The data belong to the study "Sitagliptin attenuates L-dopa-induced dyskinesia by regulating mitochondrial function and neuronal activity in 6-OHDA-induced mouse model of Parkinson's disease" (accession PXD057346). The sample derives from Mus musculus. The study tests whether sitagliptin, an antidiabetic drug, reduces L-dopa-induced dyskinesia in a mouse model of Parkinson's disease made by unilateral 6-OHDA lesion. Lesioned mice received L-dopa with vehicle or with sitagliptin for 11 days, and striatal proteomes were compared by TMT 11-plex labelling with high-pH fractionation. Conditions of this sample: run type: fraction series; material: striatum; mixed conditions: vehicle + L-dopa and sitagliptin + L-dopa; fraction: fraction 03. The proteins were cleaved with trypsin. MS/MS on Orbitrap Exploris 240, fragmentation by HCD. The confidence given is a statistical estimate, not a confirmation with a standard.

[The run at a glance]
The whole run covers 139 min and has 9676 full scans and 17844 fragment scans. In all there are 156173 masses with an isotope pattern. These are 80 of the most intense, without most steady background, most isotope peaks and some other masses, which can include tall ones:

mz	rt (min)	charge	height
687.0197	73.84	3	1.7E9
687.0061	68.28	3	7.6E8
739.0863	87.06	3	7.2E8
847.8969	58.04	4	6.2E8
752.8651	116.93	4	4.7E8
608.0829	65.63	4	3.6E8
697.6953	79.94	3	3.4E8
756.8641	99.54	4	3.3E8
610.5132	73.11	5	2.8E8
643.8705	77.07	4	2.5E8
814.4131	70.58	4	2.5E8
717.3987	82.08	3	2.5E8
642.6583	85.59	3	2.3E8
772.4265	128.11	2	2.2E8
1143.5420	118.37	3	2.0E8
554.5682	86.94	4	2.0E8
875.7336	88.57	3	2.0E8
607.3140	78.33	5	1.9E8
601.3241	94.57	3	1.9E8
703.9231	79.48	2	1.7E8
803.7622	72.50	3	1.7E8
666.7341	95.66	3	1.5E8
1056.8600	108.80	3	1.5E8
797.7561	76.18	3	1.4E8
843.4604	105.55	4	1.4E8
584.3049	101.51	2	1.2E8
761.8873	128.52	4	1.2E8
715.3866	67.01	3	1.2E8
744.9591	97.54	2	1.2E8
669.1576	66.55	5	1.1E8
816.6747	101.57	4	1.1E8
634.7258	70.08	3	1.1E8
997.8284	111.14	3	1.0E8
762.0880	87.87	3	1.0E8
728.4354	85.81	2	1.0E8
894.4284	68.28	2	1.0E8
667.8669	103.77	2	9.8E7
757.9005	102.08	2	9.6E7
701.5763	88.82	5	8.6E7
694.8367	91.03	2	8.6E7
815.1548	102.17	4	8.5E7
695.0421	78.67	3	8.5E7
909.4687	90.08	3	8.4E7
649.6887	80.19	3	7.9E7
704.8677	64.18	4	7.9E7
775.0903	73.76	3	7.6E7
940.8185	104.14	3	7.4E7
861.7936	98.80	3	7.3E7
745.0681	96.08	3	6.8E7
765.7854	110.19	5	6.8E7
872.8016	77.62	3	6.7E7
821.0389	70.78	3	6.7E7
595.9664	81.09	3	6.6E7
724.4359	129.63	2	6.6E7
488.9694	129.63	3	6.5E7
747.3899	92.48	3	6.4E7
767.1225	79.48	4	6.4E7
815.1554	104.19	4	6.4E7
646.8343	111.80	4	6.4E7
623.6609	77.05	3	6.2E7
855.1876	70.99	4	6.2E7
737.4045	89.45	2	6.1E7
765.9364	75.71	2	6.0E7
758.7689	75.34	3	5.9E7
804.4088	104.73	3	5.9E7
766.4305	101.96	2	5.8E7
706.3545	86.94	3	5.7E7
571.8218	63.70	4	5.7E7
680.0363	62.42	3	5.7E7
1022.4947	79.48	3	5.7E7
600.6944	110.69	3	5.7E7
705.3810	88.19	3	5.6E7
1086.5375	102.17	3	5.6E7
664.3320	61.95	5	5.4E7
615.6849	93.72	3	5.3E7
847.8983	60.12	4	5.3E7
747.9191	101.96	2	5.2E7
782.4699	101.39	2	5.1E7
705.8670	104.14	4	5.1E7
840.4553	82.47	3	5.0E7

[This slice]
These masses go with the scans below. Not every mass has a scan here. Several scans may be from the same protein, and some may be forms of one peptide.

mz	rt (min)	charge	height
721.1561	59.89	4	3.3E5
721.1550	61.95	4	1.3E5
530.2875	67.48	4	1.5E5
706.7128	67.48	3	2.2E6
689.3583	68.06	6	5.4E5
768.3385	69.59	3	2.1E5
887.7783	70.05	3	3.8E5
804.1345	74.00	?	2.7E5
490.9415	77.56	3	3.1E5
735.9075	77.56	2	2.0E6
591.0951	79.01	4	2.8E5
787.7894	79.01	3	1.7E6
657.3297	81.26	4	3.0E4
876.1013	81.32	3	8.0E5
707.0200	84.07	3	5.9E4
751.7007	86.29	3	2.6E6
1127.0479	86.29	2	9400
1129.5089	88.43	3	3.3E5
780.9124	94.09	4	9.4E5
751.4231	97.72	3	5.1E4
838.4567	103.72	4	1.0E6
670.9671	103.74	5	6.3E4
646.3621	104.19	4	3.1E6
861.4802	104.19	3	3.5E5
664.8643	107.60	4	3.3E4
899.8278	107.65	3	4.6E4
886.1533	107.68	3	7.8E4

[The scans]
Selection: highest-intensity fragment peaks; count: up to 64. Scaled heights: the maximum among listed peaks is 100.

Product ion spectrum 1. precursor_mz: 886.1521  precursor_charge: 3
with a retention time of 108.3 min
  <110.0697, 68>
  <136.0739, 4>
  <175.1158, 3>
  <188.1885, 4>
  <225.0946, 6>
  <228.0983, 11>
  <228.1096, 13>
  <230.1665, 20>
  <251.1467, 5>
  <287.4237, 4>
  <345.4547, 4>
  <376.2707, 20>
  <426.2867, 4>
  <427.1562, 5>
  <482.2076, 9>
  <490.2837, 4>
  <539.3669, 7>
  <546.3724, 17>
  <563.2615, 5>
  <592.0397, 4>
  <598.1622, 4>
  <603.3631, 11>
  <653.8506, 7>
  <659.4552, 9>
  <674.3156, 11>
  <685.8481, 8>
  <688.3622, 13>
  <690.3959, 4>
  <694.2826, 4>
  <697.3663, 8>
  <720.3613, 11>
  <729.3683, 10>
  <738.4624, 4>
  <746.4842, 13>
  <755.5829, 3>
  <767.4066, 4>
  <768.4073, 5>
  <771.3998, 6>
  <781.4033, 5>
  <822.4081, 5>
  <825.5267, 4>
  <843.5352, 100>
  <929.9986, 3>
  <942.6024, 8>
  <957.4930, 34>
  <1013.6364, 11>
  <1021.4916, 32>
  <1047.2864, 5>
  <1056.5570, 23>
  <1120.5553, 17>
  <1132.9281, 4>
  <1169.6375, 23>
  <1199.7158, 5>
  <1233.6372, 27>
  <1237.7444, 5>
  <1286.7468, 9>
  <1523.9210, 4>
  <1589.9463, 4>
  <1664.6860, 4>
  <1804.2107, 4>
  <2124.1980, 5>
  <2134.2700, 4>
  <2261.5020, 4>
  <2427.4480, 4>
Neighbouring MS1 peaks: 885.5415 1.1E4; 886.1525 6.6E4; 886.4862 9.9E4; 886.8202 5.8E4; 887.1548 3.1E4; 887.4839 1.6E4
Likeliest peptide: (+229.16)-M(+15.99)LISSEDVLHSWAVPSLGLK(+229.16)
Confidence: 99%
Protein: Cytochrome c oxidase subunit 2 (Mtco2, P00405)
Marked peaks: 110.0697 -> H immonium, 225.0946 -> HS internal, 230.1665 -> cleaved tag, 251.1467 -> LH internal, 376.2707 -> y1, 426.2867 -> b2-CH4SO, 482.2076 -> HSWA internal, 490.2837 -> b2, 539.3669 -> b3-CH4SO, 546.3724 -> y3, 603.3631 -> b3, 659.4552 -> y4, 685.8481 -> b10^2, 690.3959 -> b4, 720.3613 -> b11-H2O^2, 729.3683 -> b11^2, 746.4842 -> y5, 822.4081 -> b12^2, 825.5267 -> y6-H2O, 843.5352 -> y6, 942.6024 -> y7, 957.4930 -> b7-CH4SO, 1013.6364 -> y8, 1021.4916 -> b7, 1056.5570 -> b8-CH4SO, 1120.5553 -> b8, 1169.6375 -> b9-CH4SO, 1199.7158 -> y9, 1233.6372 -> b9, 1286.7468 -> y10

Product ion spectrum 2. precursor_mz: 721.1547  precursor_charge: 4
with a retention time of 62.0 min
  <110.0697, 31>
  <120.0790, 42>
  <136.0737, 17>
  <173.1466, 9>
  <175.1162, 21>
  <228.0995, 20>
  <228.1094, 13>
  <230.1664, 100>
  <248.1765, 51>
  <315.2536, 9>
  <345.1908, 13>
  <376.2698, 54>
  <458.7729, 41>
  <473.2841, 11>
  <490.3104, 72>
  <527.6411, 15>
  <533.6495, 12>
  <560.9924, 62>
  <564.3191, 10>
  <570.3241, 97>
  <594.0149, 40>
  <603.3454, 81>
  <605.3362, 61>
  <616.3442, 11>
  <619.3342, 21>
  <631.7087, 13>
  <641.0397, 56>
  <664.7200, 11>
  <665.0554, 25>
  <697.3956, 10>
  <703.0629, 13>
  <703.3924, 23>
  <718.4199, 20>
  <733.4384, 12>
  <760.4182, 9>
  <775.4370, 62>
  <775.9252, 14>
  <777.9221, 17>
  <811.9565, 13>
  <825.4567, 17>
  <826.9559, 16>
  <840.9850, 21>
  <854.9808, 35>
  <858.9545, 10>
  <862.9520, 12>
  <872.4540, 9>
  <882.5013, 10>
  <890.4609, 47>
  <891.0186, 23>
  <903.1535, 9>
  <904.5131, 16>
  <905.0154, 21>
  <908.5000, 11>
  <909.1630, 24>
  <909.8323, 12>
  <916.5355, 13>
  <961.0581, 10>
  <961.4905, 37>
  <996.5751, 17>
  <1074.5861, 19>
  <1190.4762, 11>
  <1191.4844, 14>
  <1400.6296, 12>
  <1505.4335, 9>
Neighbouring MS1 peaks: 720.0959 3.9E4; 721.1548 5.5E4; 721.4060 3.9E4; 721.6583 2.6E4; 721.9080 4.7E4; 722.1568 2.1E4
Likeliest peptide: (+229.16)-DVK(+229.16)DGK(+229.16)YSQVLAN(+0.98)GLDNK(+229.16)
Confidence: 99%
Protein: Small ribosomal subunit protein uS13 (Rps18, P62270)
Marked peaks: 136.0737 -> Y immonium, 230.1664 -> cleaved tag, 345.1908 -> b1, 376.2698 -> y1, 458.7729 -> b4^2, 473.2841 -> y2-NH3, 490.3104 -> y2, 527.6411 -> b8^3, 570.3241 -> b9^3, 603.3454 -> b10^3, 605.3362 -> y3, 641.0397 -> b11^3, 664.7200 -> b12^3, 665.0554 -> b12^3+i, 703.0629 -> b13^3, 703.3924 -> b13^3+i, 718.4199 -> y4, 775.4370 -> y5, 854.9808 -> b9^2, 872.4540 -> y6-H2O, 890.4609 -> y6, 904.5131 -> b10^2, 905.0154 -> b10^2+i, 916.5355 -> b4, 961.0581 -> b11^2, 961.4905 -> y7, 996.5751 -> b12^2, 1074.5861 -> y8

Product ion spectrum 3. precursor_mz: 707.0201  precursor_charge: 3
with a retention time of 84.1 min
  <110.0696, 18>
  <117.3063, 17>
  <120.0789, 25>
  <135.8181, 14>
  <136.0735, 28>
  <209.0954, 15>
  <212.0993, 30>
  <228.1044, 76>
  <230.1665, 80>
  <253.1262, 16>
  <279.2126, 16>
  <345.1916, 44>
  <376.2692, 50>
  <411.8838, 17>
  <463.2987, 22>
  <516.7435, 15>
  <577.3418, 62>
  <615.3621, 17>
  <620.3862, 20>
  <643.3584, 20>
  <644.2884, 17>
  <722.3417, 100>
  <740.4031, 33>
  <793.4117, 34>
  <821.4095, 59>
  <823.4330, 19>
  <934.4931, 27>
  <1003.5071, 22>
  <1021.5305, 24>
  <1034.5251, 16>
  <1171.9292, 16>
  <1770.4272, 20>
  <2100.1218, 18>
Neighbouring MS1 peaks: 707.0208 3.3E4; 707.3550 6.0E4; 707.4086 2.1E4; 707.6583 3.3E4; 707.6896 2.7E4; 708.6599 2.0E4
Likeliest peptide: (+229.16)-N(+0.98)FTEVLSPNM(+15.99)YNSK(+229.16)
Confidence: 95%
Protein: Threonine--tRNA ligase 2, cytoplasmic (Tars3, Q8BLY2)
Marked peaks: 120.0789 -> F immonium, 136.0735 -> Y immonium, 212.0993 -> PN internal, 230.1665 -> cleaved tag, 345.1916 -> b1, 376.2692 -> y1, 463.2987 -> y2, 577.3418 -> y3, 722.3417 -> b4, 740.4031 -> y4, 793.4117 -> a5, 821.4095 -> b5, 823.4330 -> y5-CH4SO, 934.4931 -> b6, 1003.5071 -> b7-H2O, 1021.5305 -> b7, 1034.5251 -> y7-CH4SO

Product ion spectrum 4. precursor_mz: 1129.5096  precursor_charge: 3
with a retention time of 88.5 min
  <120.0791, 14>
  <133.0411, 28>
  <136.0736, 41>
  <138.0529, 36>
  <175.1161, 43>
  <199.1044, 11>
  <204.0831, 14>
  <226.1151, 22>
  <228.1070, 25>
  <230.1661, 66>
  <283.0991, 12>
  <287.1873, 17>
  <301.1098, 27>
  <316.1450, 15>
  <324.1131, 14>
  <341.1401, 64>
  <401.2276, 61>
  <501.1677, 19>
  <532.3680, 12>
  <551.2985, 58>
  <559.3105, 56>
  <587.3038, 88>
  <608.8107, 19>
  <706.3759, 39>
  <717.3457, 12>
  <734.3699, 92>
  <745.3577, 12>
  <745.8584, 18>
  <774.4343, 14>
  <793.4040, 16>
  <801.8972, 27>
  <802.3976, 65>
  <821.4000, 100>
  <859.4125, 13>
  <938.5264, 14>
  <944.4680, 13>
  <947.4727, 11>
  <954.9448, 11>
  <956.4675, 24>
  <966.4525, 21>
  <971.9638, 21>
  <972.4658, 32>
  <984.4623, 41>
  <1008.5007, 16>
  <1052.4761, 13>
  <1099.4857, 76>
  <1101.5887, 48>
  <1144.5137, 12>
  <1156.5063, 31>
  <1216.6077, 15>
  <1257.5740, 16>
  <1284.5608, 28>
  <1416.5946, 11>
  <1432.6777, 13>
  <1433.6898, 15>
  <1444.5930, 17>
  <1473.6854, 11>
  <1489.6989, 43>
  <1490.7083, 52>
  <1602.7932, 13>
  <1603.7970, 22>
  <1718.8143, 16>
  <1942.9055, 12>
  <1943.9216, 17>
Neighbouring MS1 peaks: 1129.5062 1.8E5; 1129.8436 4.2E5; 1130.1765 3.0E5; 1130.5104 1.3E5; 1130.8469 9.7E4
Likeliest peptide: (+229.16)-GNWFSYN(+0.98)GQC(+57.02)PQDIGSEDYFC(+57.02)VK(+229.16)R
Confidence: 99%
Protein: Probable E3 ubiquitin-protein ligase HERC4 (Herc4, Q6PAV2)
Marked peaks: 120.0791 -> F immonium, 133.0411 -> C(cam) immonium, 136.0736 -> Y immonium, 175.1161 -> y1, 226.1151 -> PQ internal, 230.1661 -> cleaved tag, 287.1873 -> b1, 301.1098 -> N(+0.98)GQ internal, 341.1401 -> PQD internal, 401.2276 -> b2, 501.1677 -> C(+57.02)PQD internal, 532.3680 -> y2, 551.2985 -> y6^2, 559.3105 -> a3, 587.3038 -> b3, 608.8107 -> y7^2, 706.3759 -> a4, 717.3457 -> b4-NH3, 734.3699 -> b4, 745.3577 -> y10^2, 745.8584 -> y10^2+i, 774.4343 -> y4-NH3, 793.4040 -> a5, 801.8972 -> y11^2, 821.4000 -> b5, 859.4125 -> y12^2, 938.5264 -> y5, 956.4675 -> a6, 966.4525 -> b6-H2O, 971.9638 -> y14^2, 972.4658 -> y14^2+i, 984.4623 -> b6, 1099.4857 -> b7, 1101.5887 -> y6, 1144.5137 -> y17^2, 1156.5063 -> b8, 1216.6077 -> y7, 1284.5608 -> b9, 1416.5946 -> a10, 1432.6777 -> y9, 1433.6898 -> y9+i, 1444.5930 -> b10, 1489.6989 -> y10, 1490.7083 -> y10+i, 1602.7932 -> y11, 1603.7970 -> y11+i, 1942.9055 -> y14, 1943.9216 -> y14+i

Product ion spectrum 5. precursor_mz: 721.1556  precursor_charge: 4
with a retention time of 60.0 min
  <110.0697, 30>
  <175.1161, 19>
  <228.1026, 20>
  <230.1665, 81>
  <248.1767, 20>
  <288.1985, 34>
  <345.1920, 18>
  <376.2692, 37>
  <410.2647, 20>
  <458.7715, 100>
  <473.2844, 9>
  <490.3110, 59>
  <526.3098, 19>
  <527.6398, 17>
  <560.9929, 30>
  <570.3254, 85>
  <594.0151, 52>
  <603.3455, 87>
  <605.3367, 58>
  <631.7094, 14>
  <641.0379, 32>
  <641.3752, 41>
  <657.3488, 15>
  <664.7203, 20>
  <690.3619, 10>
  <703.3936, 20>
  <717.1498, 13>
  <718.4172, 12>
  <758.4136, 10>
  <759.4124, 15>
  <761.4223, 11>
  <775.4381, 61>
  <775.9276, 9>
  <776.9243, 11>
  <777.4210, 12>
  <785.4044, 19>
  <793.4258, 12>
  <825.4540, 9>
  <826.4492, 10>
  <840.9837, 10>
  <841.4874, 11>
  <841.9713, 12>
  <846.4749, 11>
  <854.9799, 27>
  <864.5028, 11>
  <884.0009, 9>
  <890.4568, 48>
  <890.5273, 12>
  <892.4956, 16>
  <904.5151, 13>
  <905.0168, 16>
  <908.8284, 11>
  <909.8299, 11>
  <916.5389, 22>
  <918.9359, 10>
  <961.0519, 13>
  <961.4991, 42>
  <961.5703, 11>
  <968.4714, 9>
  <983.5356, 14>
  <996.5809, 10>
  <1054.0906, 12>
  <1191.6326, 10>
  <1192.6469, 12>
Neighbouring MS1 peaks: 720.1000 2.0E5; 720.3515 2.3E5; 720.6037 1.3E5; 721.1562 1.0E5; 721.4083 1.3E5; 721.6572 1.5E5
The same precursor as scan 2, but 2 min earlier. Shared peaks include that scan's b12^3, y1, y2, y3, y4, y5, y6 and y7.
Likeliest peptide: (+229.16)-DVK(+229.16)DGK(+229.16)YSQVLAN(+0.98)GLDNK(+229.16)
Confidence: 99%
Protein: Small ribosomal subunit protein uS13 (Rps18, P62270)
Marked peaks: 230.1665 -> cleaved tag, 345.1920 -> b1, 376.2692 -> y1, 458.7715 -> b4^2, 473.2844 -> y2-NH3, 490.3110 -> y2, 527.6398 -> b8^3, 570.3254 -> b9^3, 603.3455 -> b10^3, 605.3367 -> y3, 641.0379 -> b11^3, 641.3752 -> b11^3+i, 664.7203 -> b12^3, 718.4172 -> y4, 758.4136 -> y5-NH3, 775.4381 -> y5, 846.4749 -> y17^3, 854.9799 -> b9^2, 890.4568 -> y6, 904.5151 -> b10^2, 905.0168 -> b10^2+i, 916.5389 -> b4, 961.0519 -> b11^2, 961.4991 -> y7, 983.5356 -> y14^2, 996.5809 -> b12^2, 1054.0906 -> b13^2

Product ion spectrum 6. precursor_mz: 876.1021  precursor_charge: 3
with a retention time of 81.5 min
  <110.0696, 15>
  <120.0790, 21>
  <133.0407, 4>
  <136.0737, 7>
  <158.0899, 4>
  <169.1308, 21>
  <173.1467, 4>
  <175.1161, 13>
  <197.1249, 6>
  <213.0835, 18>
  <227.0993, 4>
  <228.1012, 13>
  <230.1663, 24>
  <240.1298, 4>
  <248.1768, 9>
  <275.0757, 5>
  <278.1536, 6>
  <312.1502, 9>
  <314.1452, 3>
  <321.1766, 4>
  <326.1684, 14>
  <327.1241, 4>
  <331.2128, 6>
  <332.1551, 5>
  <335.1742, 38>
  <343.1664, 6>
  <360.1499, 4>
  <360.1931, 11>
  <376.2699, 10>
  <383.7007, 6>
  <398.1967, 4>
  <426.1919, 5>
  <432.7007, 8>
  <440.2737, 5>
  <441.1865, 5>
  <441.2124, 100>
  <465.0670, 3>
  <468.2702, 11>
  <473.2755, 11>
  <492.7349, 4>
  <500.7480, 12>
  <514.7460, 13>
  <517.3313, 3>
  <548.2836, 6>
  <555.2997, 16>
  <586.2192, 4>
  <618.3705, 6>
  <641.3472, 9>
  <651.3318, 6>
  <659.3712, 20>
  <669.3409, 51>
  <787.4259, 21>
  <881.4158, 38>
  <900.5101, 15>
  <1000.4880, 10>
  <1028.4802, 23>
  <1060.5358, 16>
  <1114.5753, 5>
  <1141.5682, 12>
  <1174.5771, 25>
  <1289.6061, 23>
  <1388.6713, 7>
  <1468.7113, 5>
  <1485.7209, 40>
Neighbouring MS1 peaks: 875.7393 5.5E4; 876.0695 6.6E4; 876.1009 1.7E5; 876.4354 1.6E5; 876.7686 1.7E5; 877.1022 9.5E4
Likeliest peptide: (+229.16)-THSNPDFLPVDNC(+57.02)LQSVLGQR
Confidence: 99%
Protein: Striatin-interacting protein 1 (Strip1, Q8C079)
Marked peaks: 110.0696 -> H immonium, 120.0790 -> F immonium, 133.0407 -> C(cam) immonium, 158.0899 -> y1-NH3, 169.1308 -> PV-CO internal, 175.1161 -> y1, 197.1249 -> PV internal, 213.0835 -> PD internal, 230.1663 -> cleaved tag, 275.0757 -> NC(+57.02) internal, 278.1536 -> b3^2, 312.1502 -> PVD internal, 326.1684 -> b4-H2O^2, 327.1241 -> NPD internal, 331.2128 -> b1, 335.1742 -> b4^2, 343.1664 -> y3-NH3, 360.1499 -> PDF internal, 360.1931 -> y3, 383.7007 -> b5^2, 426.1919 -> PVDN internal, 432.7007 -> b6-NH3^2, 440.2737 -> a2, 441.2124 -> b6^2, 468.2702 -> b2, 473.2755 -> y4, 514.7460 -> b7^2, 555.2997 -> b3, 586.2192 -> PVDNC(+57.02) internal, 641.3472 -> a4, 651.3318 -> b4-H2O, 659.3712 -> y6, 669.3409 -> b4, 787.4259 -> y7, 881.4158 -> b6, 900.5101 -> y8, 1000.4880 -> a7, 1028.4802 -> b7, 1060.5358 -> y9, 1141.5682 -> b8, 1174.5771 -> y10, 1289.6061 -> y11, 1388.6713 -> y12, 1485.7209 -> y13

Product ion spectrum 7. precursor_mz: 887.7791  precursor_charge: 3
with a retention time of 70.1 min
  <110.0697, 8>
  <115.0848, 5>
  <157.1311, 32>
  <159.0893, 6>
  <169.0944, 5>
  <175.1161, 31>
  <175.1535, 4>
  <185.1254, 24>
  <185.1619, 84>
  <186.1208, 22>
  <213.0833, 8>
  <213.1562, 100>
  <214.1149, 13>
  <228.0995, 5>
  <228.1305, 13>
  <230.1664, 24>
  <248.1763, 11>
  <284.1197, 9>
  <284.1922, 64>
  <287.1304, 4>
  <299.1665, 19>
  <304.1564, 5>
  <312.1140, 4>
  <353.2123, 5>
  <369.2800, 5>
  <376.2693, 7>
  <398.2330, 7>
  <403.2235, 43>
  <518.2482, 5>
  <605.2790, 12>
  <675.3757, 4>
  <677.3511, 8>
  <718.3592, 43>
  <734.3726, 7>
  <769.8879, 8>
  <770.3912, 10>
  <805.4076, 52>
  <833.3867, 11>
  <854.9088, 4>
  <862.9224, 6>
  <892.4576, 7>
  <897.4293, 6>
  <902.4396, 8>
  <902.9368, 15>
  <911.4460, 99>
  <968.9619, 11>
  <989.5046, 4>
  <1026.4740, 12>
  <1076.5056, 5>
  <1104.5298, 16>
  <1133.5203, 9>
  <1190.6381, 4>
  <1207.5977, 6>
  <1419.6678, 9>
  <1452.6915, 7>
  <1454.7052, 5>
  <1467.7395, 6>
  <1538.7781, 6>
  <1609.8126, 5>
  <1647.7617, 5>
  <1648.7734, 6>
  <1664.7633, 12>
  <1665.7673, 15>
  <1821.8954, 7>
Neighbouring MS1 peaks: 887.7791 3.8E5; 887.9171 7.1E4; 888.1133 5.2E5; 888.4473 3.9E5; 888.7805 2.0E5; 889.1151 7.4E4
Likeliest peptide: VIAINVDDPDAANYK(+229.16)DISDVER
Confidence: 99%
Protein: Inorganic pyrophosphatase (Ppa1, Q9D819)
Marked peaks: 157.1311 -> IA-CO internal, 175.1161 -> y1, 185.1254 -> IA internal, 185.1619 -> a2, 186.1208 -> NV-CO internal, 213.0833 -> DP internal, 213.1562 -> b2, 214.1149 -> NV internal, 228.1305 -> IN internal, 230.1664 -> cleaved tag, 284.1197 -> PDA internal, 284.1922 -> b3, 287.1304 -> y2-NH3, 299.1665 -> AIN internal, 304.1564 -> y2, 398.2330 -> AINV internal, 403.2235 -> y3, 518.2482 -> y4, 605.2790 -> y5, 677.3511 -> y9^2, 718.3592 -> y6, 734.3726 -> y10^2, 769.8879 -> y11^2, 770.3912 -> y11^2+i, 805.4076 -> y12^2, 833.3867 -> y7, 862.9224 -> y13^2, 902.4396 -> y14-H2O^2, 902.9368 -> y14-NH3^2, 911.4460 -> y14^2, 968.9619 -> y15^2, 1026.4740 -> y16^2, 1190.6381 -> y8, 1467.7395 -> y10, 1538.7781 -> y11, 1609.8126 -> y12, 1821.8954 -> y14

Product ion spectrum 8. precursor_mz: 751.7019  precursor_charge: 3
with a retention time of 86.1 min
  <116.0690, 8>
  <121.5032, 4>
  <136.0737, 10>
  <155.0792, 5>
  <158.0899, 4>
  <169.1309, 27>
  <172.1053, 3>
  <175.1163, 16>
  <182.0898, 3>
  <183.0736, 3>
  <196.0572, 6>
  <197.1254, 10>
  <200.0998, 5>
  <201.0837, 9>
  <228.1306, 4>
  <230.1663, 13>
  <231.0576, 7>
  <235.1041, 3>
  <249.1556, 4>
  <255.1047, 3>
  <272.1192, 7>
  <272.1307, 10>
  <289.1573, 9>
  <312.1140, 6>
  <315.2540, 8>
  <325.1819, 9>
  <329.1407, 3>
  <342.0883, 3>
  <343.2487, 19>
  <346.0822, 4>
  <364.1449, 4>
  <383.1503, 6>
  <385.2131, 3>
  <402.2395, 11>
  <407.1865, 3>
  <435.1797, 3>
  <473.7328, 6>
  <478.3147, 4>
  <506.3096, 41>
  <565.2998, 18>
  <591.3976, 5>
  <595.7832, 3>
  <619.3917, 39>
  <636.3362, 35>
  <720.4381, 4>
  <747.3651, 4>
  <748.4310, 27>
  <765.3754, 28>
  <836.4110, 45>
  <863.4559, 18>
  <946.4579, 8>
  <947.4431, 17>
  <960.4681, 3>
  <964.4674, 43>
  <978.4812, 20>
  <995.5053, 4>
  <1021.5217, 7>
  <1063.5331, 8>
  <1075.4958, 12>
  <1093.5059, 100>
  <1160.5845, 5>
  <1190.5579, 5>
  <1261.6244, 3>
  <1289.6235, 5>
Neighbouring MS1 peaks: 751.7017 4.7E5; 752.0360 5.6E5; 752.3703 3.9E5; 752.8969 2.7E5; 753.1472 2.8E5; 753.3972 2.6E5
Likeliest peptide: (+229.16)-LYLEDDDPVQAEAYINR
Confidence: 99%
Protein: COP9 signalosome complex subunit 4 (Cops4, O88544)
Marked peaks: 136.0737 -> Y immonium, 158.0899 -> y1-NH3, 169.1309 -> PV-CO internal, 172.1053 -> QA-CO internal, 175.1163 -> y1, 183.0736 -> AE-H2O internal, 197.1254 -> PV internal, 200.0998 -> QA internal, 201.0837 -> AE internal, 228.1306 -> VQ internal, 230.1663 -> cleaved tag, 231.0576 -> DD internal, 235.1041 -> AY internal, 272.1192 -> AEA internal, 272.1307 -> y2-NH3, 289.1573 -> y2, 315.2540 -> a1, 325.1819 -> PVQ internal, 329.1407 -> QAE internal, 343.2487 -> b1, 346.0822 -> DDD internal, 364.1449 -> EAY internal, 385.2131 -> y3-NH3, 402.2395 -> y3, 435.1797 -> AEAY internal, 473.7328 -> y8-H2O^2, 478.3147 -> a2, 506.3096 -> b2, 565.2998 -> y4, 591.3976 -> a3, 619.3917 -> b3, 636.3362 -> y5, 720.4381 -> a4, 747.3651 -> y6-H2O, 748.4310 -> b4, 765.3754 -> y6, 836.4110 -> y7, 863.4559 -> b5, 946.4579 -> y8-H2O, 947.4431 -> y8-NH3, 960.4681 -> b6-H2O, 964.4674 -> y8, 978.4812 -> b6, 1063.5331 -> y9, 1075.4958 -> b7-H2O, 1093.5059 -> b7, 1160.5845 -> y10, 1190.5579 -> b8, 1261.6244 -> a9, 1289.6235 -> b9

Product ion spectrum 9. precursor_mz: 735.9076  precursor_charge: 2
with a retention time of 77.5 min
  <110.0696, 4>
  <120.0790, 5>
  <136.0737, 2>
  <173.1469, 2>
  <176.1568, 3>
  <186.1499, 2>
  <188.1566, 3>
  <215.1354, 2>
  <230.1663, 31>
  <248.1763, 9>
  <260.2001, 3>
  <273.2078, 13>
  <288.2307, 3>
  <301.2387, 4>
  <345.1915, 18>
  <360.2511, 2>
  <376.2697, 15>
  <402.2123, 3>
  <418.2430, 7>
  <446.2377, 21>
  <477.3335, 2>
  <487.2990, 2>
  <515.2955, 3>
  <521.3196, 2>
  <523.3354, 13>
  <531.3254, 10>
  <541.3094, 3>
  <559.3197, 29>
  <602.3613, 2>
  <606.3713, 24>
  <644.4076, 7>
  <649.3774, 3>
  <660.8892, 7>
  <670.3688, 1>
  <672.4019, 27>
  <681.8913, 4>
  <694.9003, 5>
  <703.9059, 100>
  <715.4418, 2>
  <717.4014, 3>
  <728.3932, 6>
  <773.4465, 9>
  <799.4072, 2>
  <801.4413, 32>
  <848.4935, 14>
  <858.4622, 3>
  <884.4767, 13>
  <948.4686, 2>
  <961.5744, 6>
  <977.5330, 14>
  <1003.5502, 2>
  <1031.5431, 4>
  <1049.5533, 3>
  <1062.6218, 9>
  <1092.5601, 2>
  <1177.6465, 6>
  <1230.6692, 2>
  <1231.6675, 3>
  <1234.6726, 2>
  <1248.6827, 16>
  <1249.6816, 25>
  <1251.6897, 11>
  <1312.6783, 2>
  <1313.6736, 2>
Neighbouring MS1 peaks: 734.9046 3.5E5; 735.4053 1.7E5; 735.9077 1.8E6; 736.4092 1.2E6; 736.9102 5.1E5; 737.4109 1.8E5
Likeliest peptide: (+229.16)-DTLLEM(+15.99)FK(+229.16)
Confidence: 99%
Protein: Threonine--tRNA ligase 2, cytoplasmic (Tars3, Q8BLY2)
Marked peaks: 120.0790 -> F immonium, 230.1663 -> cleaved tag, 345.1915 -> b1, 376.2697 -> y1, 418.2430 -> a2, 446.2377 -> b2, 523.3354 -> y2, 531.3254 -> a3, 541.3094 -> b3-H2O, 559.3197 -> b3, 606.3713 -> y3-CH4SO, 644.4076 -> a4, 670.3688 -> y3, 672.4019 -> b4, 703.9059 -> precursor-CH4SO^2, 773.4465 -> a5, 799.4072 -> y4, 801.4413 -> b5, 848.4935 -> y5-CH4SO, 884.4767 -> b6-CH4SO, 948.4686 -> b6, 961.5744 -> y6-CH4SO, 1031.5431 -> b7-CH4SO, 1062.6218 -> y7-CH4SO

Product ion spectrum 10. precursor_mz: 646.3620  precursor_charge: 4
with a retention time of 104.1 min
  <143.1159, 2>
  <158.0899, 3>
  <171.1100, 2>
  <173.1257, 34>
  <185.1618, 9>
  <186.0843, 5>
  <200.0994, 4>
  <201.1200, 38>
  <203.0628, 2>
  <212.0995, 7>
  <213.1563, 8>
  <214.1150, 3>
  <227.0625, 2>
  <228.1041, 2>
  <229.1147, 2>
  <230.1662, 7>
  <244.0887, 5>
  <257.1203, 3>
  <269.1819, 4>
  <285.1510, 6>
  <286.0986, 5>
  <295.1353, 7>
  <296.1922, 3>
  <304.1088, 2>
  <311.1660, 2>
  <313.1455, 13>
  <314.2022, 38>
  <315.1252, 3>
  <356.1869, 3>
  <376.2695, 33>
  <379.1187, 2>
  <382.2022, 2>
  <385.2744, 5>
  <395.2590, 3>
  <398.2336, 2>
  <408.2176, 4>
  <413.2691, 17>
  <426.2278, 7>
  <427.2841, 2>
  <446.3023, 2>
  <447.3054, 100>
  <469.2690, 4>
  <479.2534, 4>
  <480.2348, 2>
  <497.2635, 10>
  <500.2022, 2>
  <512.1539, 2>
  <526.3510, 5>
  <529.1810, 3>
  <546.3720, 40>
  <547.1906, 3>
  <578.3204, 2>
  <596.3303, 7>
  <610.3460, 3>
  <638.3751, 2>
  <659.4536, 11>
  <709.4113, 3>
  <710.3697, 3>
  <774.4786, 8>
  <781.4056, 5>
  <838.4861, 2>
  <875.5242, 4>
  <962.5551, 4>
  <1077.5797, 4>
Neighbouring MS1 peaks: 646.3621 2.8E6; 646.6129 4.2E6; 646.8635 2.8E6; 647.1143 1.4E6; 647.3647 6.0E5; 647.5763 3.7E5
Likeliest peptide: SLLVIPNTLAVNAAQDSTDLVAK(+229.16)
Confidence: 99%
Protein: T-complex protein 1 subunit alpha (Tcp1, P11983)
Marked peaks: 143.1159 -> AV-CO internal, 158.0899 -> NA-CO internal, 171.1100 -> AV internal, 173.1257 -> a2, 185.1618 -> LV-CO internal, 186.0843 -> NA internal, 200.0994 -> AQ internal, 201.1200 -> b2, 203.0628 -> DS internal, 212.0995 -> PN internal, 213.1563 -> LV internal, 214.1150 -> VN internal, 229.1147 -> DL internal, 230.1662 -> cleaved tag, 244.0887 -> QD internal, 257.1203 -> NAA internal, 285.1510 -> AVN internal, 286.0986 -> DST-H2O internal, 295.1353 -> PNT-H2O internal, 296.1922 -> b3-H2O, 304.1088 -> DST internal, 313.1455 -> PNT internal, 314.2022 -> b3, 315.1252 -> AQD internal, 356.1869 -> AVNA internal, 376.2695 -> y1, 385.2744 -> a4, 395.2590 -> b4-H2O, 398.2336 -> LAVN internal, 413.2691 -> b4, 426.2278 -> IPNT internal, 447.3054 -> y2, 497.2635 -> PNTLA internal, 526.3510 -> b5, 546.3720 -> y3, 596.3303 -> y21^4, 659.4536 -> y4, 774.4786 -> y5, 838.4861 -> b8, 875.5242 -> y6, 962.5551 -> y7, 1077.5797 -> y8

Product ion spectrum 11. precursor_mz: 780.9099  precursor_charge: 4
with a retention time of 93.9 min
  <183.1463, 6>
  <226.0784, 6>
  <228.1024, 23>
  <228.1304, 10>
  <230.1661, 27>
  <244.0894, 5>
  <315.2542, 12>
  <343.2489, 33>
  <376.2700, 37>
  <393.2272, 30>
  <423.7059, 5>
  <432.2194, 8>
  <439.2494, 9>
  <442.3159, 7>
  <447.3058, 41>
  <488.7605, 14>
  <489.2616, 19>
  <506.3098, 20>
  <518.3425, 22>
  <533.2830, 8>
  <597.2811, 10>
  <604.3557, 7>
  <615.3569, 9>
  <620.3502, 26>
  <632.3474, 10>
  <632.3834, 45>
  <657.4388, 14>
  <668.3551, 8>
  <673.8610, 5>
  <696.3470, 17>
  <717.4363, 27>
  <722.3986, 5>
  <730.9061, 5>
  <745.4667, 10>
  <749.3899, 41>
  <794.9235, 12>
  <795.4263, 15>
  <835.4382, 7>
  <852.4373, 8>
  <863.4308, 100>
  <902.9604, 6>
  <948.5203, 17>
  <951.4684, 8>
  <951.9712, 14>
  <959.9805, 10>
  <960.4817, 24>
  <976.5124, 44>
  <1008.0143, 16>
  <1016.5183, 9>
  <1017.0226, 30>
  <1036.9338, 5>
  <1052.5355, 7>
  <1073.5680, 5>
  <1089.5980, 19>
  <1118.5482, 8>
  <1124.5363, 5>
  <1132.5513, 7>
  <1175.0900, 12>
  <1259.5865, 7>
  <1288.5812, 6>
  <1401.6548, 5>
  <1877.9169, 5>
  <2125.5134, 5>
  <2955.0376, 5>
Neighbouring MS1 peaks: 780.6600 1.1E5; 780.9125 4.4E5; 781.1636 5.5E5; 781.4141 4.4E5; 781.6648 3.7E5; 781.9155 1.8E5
Likeliest peptide: (+229.16)-YINENLIINTDELGRDC(+57.02)LINAAK(+229.16)
Confidence: 99%
Protein: T-complex protein 1 subunit alpha (Tcp1, P11983)
Marked peaks: 226.0784 -> NE-H2O internal, 228.1304 -> IN internal, 230.1661 -> cleaved tag, 244.0894 -> NE internal, 376.2700 -> y1, 393.2272 -> b1, 447.3058 -> y2, 506.3098 -> b2, 518.3425 -> y3, 615.3569 -> y4-NH3, 620.3502 -> b3, 632.3834 -> y4, 673.8610 -> y10^2, 745.4667 -> y5, 749.3899 -> b4, 794.9235 -> y12^2, 795.4263 -> y12^2+i, 835.4382 -> a5, 852.4373 -> y13^2, 863.4308 -> b5, 902.9604 -> y14^2, 948.5203 -> a6, 951.4684 -> y15-NH3^2, 951.9712 -> y15-NH3^2+i, 959.9805 -> y15^2, 976.5124 -> b6, 1008.0143 -> y16-NH3^2, 1016.5183 -> y16^2, 1089.5980 -> b7

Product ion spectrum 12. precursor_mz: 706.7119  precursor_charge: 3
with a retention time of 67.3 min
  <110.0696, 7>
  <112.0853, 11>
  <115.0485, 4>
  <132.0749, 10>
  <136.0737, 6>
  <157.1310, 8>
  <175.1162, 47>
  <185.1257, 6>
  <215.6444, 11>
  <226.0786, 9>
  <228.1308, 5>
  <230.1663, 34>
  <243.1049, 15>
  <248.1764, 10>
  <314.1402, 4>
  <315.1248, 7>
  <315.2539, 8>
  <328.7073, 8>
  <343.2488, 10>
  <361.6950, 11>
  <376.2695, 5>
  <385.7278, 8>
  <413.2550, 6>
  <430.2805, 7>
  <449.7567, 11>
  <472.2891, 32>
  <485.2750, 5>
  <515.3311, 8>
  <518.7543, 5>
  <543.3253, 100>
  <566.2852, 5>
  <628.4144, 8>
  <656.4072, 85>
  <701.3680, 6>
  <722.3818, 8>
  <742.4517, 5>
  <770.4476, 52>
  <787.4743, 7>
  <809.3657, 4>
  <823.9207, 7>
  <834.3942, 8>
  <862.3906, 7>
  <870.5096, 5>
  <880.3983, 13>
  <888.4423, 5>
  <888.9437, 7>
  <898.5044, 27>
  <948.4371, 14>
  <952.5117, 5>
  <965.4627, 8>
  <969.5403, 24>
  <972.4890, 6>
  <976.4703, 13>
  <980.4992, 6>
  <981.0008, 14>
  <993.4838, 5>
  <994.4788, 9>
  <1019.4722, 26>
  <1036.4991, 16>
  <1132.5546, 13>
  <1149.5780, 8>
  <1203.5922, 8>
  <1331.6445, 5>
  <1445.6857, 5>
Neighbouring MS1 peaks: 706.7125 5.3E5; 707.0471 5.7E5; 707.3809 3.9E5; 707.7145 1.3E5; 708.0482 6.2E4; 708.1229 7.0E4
Likeliest peptide: (+229.16)-IEAINQAIANEYEVRR
Confidence: 99%
Protein: Protein FAM98A (Fam98a, Q3TJZ6)
Marked peaks: 112.0853 -> R-NH3 immonium, 136.0737 -> Y immonium, 157.1310 -> AI-CO internal, 175.1162 -> y1, 185.1257 -> AI internal, 215.6444 -> y3^2, 228.1308 -> IN internal, 230.1663 -> cleaved tag, 243.1049 -> NQ internal, 314.1402 -> NQA internal, 315.1248 -> ANE internal, 315.2539 -> a1, 343.2488 -> b1, 361.6950 -> y5^2, 413.2550 -> y3-NH3, 430.2805 -> y3, 472.2891 -> b2, 515.3311 -> a3, 518.7543 -> y8^2, 543.3253 -> b3, 566.2852 -> y9-H2O^2, 628.4144 -> a4, 656.4072 -> b4, 722.3818 -> y5, 742.4517 -> a5, 770.4476 -> b5, 823.9207 -> y14^2, 834.3942 -> y6-NH3, 870.5096 -> a6, 888.4423 -> y15^2, 888.9437 -> y15^2+i, 898.5044 -> b6, 948.4371 -> y7-NH3, 952.5117 -> b7-NH3, 965.4627 -> y7, 969.5403 -> b7, 1019.4722 -> y8-NH3, 1036.4991 -> y8, 1132.5546 -> y9-NH3, 1149.5780 -> y9, 1203.5922 -> y10-NH3, 1331.6445 -> y11-NH3, 1445.6857 -> y12-NH3

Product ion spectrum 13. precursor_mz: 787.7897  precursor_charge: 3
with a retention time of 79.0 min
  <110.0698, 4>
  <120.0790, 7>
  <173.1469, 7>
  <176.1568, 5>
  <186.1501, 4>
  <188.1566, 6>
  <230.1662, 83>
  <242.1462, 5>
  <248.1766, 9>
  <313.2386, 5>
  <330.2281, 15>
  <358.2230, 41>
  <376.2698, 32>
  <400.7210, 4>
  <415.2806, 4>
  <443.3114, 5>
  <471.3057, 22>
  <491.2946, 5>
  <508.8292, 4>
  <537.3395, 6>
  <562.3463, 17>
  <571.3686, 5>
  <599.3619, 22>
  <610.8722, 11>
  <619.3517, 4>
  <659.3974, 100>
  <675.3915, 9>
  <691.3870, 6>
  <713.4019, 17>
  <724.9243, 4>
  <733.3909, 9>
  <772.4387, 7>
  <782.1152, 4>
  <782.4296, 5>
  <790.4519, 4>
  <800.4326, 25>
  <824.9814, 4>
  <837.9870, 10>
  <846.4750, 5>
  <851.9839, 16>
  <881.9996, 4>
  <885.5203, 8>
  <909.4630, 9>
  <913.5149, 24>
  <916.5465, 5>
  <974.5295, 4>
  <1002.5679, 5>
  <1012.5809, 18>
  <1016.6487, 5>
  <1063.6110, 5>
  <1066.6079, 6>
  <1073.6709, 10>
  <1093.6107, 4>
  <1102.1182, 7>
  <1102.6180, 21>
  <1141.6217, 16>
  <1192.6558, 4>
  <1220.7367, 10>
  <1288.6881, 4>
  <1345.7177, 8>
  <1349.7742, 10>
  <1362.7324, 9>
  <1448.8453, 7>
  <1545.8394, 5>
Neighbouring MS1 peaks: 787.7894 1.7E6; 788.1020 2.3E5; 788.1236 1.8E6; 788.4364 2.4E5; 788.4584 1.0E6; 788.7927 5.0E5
Likeliest peptide: (+229.16)-QLQNSLVEFGK(+229.16)PWK(+229.16)
Confidence: 99%
Protein: Threonine--tRNA ligase 2, cytoplasmic (Tars3, Q8BLY2)
Marked peaks: 120.0790 -> F immonium, 230.1662 -> cleaved tag, 242.1462 -> LQ internal, 330.2281 -> a1, 358.2230 -> b1, 376.2698 -> y1, 415.2806 -> GK(+229.16) internal, 443.3114 -> a2, 471.3057 -> b2, 508.8292 -> y4^2, 537.3395 -> y5^2, 562.3463 -> y2, 571.3686 -> a3, 599.3619 -> b3, 610.8722 -> y6^2, 659.3974 -> y3, 675.3915 -> y7^2, 691.3870 -> EFGK(+229.16) internal, 713.4019 -> b4, 724.9243 -> y8^2, 772.4387 -> a5, 782.1152 -> precursor-NH3^3, 782.4296 -> b5-H2O, 800.4326 -> b5, 824.9814 -> y10^2, 851.9839 -> b11^2, 881.9996 -> y11^2, 885.5203 -> a6, 913.5149 -> b6, 1002.5679 -> y13^2, 1012.5809 -> b7, 1016.6487 -> y4, 1073.6709 -> y5, 1141.6217 -> b8, 1220.7367 -> y6, 1288.6881 -> b9, 1345.7177 -> b10, 1349.7742 -> y7, 1448.8453 -> y8

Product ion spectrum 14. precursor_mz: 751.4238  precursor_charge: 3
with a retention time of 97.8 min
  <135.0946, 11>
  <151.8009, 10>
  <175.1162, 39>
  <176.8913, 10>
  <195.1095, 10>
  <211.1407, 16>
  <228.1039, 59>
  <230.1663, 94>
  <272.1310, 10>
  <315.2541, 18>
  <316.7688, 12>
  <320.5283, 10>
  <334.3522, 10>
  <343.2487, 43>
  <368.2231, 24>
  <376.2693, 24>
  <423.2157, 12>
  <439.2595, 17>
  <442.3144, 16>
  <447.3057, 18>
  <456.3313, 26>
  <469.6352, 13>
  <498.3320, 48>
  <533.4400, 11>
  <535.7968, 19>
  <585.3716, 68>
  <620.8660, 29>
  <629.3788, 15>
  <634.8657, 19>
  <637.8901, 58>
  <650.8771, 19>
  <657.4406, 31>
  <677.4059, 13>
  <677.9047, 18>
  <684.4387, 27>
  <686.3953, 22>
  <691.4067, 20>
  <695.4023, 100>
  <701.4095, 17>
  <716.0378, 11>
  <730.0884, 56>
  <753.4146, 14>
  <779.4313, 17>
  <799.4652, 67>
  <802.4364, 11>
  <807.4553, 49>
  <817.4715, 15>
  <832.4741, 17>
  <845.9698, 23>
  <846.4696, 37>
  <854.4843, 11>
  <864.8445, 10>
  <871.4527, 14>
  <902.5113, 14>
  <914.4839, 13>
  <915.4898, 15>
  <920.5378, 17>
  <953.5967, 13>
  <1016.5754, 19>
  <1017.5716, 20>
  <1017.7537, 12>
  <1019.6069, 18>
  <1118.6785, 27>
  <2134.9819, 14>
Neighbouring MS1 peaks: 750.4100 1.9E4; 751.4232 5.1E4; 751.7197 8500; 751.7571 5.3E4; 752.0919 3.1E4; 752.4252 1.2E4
Likeliest peptide: (+229.16)-LLEVDN(+0.98)RVVLPM(+15.99)ELPIR
Confidence: 98%
Protein: Cytochrome c oxidase subunit 2 (Mtco2, P00405)
Marked peaks: 175.1162 -> y1, 230.1663 -> cleaved tag, 315.2541 -> a1, 343.2487 -> b1, 368.2231 -> y3-NH3, 456.3313 -> b2, 498.3320 -> y4, 535.7968 -> b7^2, 585.3716 -> b3, 634.8657 -> b9^2, 684.4387 -> b4, 691.4067 -> b10^2, 730.0884 -> precursor-CH4SO^3, 799.4652 -> b5, 807.4553 -> y7-CH4SO, 871.4527 -> y7, 914.4839 -> b6, 915.4898 -> b6+i, 920.5378 -> y8-CH4SO, 1019.6069 -> y9-CH4SO, 1118.6785 -> y10-CH4SO

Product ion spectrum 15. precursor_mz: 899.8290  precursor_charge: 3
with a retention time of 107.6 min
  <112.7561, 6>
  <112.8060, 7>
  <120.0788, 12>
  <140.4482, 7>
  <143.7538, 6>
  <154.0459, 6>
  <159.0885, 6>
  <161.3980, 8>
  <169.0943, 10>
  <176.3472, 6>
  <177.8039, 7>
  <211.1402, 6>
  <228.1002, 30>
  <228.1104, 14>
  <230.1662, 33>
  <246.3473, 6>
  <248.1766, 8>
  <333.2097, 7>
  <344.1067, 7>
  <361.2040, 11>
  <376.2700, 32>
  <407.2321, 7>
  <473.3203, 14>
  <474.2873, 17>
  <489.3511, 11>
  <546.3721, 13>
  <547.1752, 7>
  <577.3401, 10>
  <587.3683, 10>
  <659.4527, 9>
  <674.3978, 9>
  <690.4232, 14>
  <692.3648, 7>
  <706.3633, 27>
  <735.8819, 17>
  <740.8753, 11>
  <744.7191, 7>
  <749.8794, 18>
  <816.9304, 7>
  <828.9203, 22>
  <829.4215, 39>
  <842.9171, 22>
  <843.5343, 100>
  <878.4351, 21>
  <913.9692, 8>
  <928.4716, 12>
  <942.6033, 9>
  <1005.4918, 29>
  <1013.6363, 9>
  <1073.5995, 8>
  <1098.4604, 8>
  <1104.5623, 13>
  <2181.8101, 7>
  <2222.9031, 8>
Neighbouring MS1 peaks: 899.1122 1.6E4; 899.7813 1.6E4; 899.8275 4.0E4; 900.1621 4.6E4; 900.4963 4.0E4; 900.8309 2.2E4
Compared with scan 1, this peptide measures about 41.03 Da heavier. The peaks in common include scan 1's y1, y3, y4, y6, y7 and y8. Shifted by that mass, divided by the ion's charge: that scan's b10^2 to 706.3633, b11^2 to 749.8794, b12^2 to 842.9171.
Likeliest peptide: (+229.16)-MLISSEDVLH(+57.02)SWAVPSLGLK(+229.16)
Confidence: 75%
Protein: Cytochrome c oxidase subunit 2 (Mtco2, P00405), if the peptide is right
Marked peaks: 159.0885 -> W immonium, 230.1662 -> cleaved tag, 333.2097 -> a1, 361.2040 -> b1, 376.2700 -> y1, 407.2321 -> VLH(+57.02) internal, 474.2873 -> b2, 489.3511 -> y2, 546.3721 -> y3, 587.3683 -> b3, 659.4527 -> y4, 674.3978 -> b4, 706.3633 -> b10^2, 740.8753 -> b11-H2O^2, 749.8794 -> b11^2, 842.9171 -> b12^2, 843.5343 -> y6, 878.4351 -> b13^2, 942.6033 -> y7, 1005.4918 -> b7, 1013.6363 -> y8, 1104.5623 -> b8

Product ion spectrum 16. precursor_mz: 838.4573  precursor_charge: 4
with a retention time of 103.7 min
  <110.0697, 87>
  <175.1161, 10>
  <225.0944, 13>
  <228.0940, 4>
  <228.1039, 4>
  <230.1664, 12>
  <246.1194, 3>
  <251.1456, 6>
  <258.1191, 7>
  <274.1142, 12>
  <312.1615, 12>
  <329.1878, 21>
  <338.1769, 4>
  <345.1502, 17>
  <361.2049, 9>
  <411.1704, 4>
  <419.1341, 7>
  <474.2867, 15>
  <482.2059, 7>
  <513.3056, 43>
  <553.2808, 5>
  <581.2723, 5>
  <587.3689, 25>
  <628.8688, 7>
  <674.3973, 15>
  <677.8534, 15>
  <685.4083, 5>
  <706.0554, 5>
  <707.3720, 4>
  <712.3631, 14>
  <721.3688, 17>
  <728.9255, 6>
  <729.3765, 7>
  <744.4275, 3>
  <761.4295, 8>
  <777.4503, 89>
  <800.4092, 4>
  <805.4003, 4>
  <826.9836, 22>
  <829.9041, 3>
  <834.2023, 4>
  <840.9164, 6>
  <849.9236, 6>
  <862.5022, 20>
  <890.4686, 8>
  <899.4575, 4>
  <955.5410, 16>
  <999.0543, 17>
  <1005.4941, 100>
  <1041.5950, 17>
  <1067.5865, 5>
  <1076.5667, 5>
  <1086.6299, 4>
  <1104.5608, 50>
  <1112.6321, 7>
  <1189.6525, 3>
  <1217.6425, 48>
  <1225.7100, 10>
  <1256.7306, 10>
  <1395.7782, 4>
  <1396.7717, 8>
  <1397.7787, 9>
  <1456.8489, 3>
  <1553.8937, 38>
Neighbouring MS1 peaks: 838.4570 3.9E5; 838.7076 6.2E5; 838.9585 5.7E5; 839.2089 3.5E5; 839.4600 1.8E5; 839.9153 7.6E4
Likeliest peptide: (+229.16)-MLISSEDVLHSWAVPSLGLK(+229.16)TDAIPGR
Confidence: 99%
Protein: Cytochrome c oxidase subunit 2 (Mtco2, P00405)
Marked peaks: 110.0697 -> H immonium, 175.1161 -> y1, 225.0944 -> HS internal, 230.1664 -> cleaved tag, 246.1194 -> SW-CO internal, 251.1456 -> LH internal, 258.1191 -> WA internal, 274.1142 -> SW internal, 312.1615 -> y3-NH3, 329.1878 -> y3, 338.1769 -> LHS internal, 345.1502 -> SWA internal, 361.2049 -> b1, 411.1704 -> HSW internal, 419.1341 -> SSED internal, 474.2867 -> b2, 482.2059 -> HSWA internal, 513.3056 -> y5, 587.3689 -> b3, 628.8688 -> y10^2, 674.3973 -> b4, 677.8534 -> b10^2, 685.4083 -> y11^2, 721.3688 -> b11^2, 728.9255 -> y12^2, 729.3765 -> y7, 761.4295 -> b5, 777.4503 -> y13^2, 805.4003 -> b12-H2O^2, 826.9836 -> y14^2, 834.2023 -> precursor-NH3^4, 840.9164 -> b13-H2O^2, 849.9236 -> b13^2, 862.5022 -> y15^2, 890.4686 -> b6, 899.4575 -> b14^2, 955.5410 -> y16^2, 999.0543 -> y17^2, 1005.4941 -> b7, 1067.5865 -> y18^2, 1076.5667 -> a8, 1086.6299 -> y8, 1104.5608 -> b8, 1189.6525 -> a9, 1217.6425 -> b9, 1256.7306 -> y10, 1456.8489 -> y12, 1553.8937 -> y13

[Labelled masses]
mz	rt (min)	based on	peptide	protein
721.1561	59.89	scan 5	(+229.16)-DVK(+229.16)DGK(+229.16)YSQVLAN(+0.98)GLDNK(+229.16)	Rps18
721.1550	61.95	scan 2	(+229.16)-DVK(+229.16)DGK(+229.16)YSQVLAN(+0.98)GLDNK(+229.16)	Rps18
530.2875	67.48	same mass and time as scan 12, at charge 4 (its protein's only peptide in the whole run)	(+229.16)-IEAINQAIANEYEVRR	Fam98a (rests on one peptide)
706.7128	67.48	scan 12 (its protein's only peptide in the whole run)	(+229.16)-IEAINQAIANEYEVRR	Fam98a (rests on one peptide)
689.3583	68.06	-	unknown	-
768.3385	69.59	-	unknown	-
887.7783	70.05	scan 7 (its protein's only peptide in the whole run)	VIAINVDDPDAANYK(+229.16)DISDVER	Ppa1 (rests on one peptide)
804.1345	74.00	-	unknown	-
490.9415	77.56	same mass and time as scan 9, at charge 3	(+229.16)-DTLLEM(+15.99)FK(+229.16)	Tars3
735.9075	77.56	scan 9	(+229.16)-DTLLEM(+15.99)FK(+229.16)	Tars3
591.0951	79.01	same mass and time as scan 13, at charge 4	(+229.16)-QLQNSLVEFGK(+229.16)PWK(+229.16)	Tars3
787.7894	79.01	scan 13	(+229.16)-QLQNSLVEFGK(+229.16)PWK(+229.16)	Tars3
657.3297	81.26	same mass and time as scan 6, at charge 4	(+229.16)-THSNPDFLPVDNC(+57.02)LQSVLGQR	Strip1
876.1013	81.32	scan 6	(+229.16)-THSNPDFLPVDNC(+57.02)LQSVLGQR	Strip1
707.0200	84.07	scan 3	(+229.16)-N(+0.98)FTEVLSPNM(+15.99)YNSK(+229.16)	Tars3
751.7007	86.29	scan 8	(+229.16)-LYLEDDDPVQAEAYINR	Cops4
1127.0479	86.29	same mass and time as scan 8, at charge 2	(+229.16)-LYLEDDDPVQAEAYINR	Cops4
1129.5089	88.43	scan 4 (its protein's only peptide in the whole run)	(+229.16)-GNWFSYN(+0.98)GQC(+57.02)PQDIGSEDYFC(+57.02)VK(+229.16)R	Herc4 (rests on one peptide)
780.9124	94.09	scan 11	(+229.16)-YINENLIINTDELGRDC(+57.02)LINAAK(+229.16)	Tcp1
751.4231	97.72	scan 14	(+229.16)-LLEVDN(+0.98)RVVLPM(+15.99)ELPIR	Mtco2
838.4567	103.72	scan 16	(+229.16)-MLISSEDVLHSWAVPSLGLK(+229.16)TDAIPGR	Mtco2
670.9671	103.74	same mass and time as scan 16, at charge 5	(+229.16)-MLISSEDVLHSWAVPSLGLK(+229.16)TDAIPGR	Mtco2
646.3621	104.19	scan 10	SLLVIPNTLAVNAAQDSTDLVAK(+229.16)	Tcp1
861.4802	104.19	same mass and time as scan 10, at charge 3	SLLVIPNTLAVNAAQDSTDLVAK(+229.16)	Tcp1
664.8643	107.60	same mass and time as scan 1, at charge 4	(+229.16)-M(+15.99)LISSEDVLHSWAVPSLGLK(+229.16)	Mtco2
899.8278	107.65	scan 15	(+229.16)-MLISSEDVLH(+57.02)SWAVPSLGLK(+229.16) (uncertain)	Mtco2, if the peptide is right
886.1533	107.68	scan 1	(+229.16)-M(+15.99)LISSEDVLHSWAVPSLGLK(+229.16)	Mtco2

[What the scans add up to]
- Scans 1, 14 and 16: 3 peptides of Cytochrome c oxidase subunit 2 (Mtco2, P00405). These scans cover residues 135-178 of its 227 residues. Scan 15 may belong here too.
- Scans 3, 9 and 13: 3 peptides of Threonine--tRNA ligase 2, cytoplasmic (Tars3, Q8BLY2). These scans cover residues 291-298, 435-448 and 585-598 of its 790 residues.
- Scans 10 and 11: 2 peptides of T-complex protein 1 subunit alpha (Tcp1, P11983). These scans cover residues 131-153 and 444-466 of its 556 residues.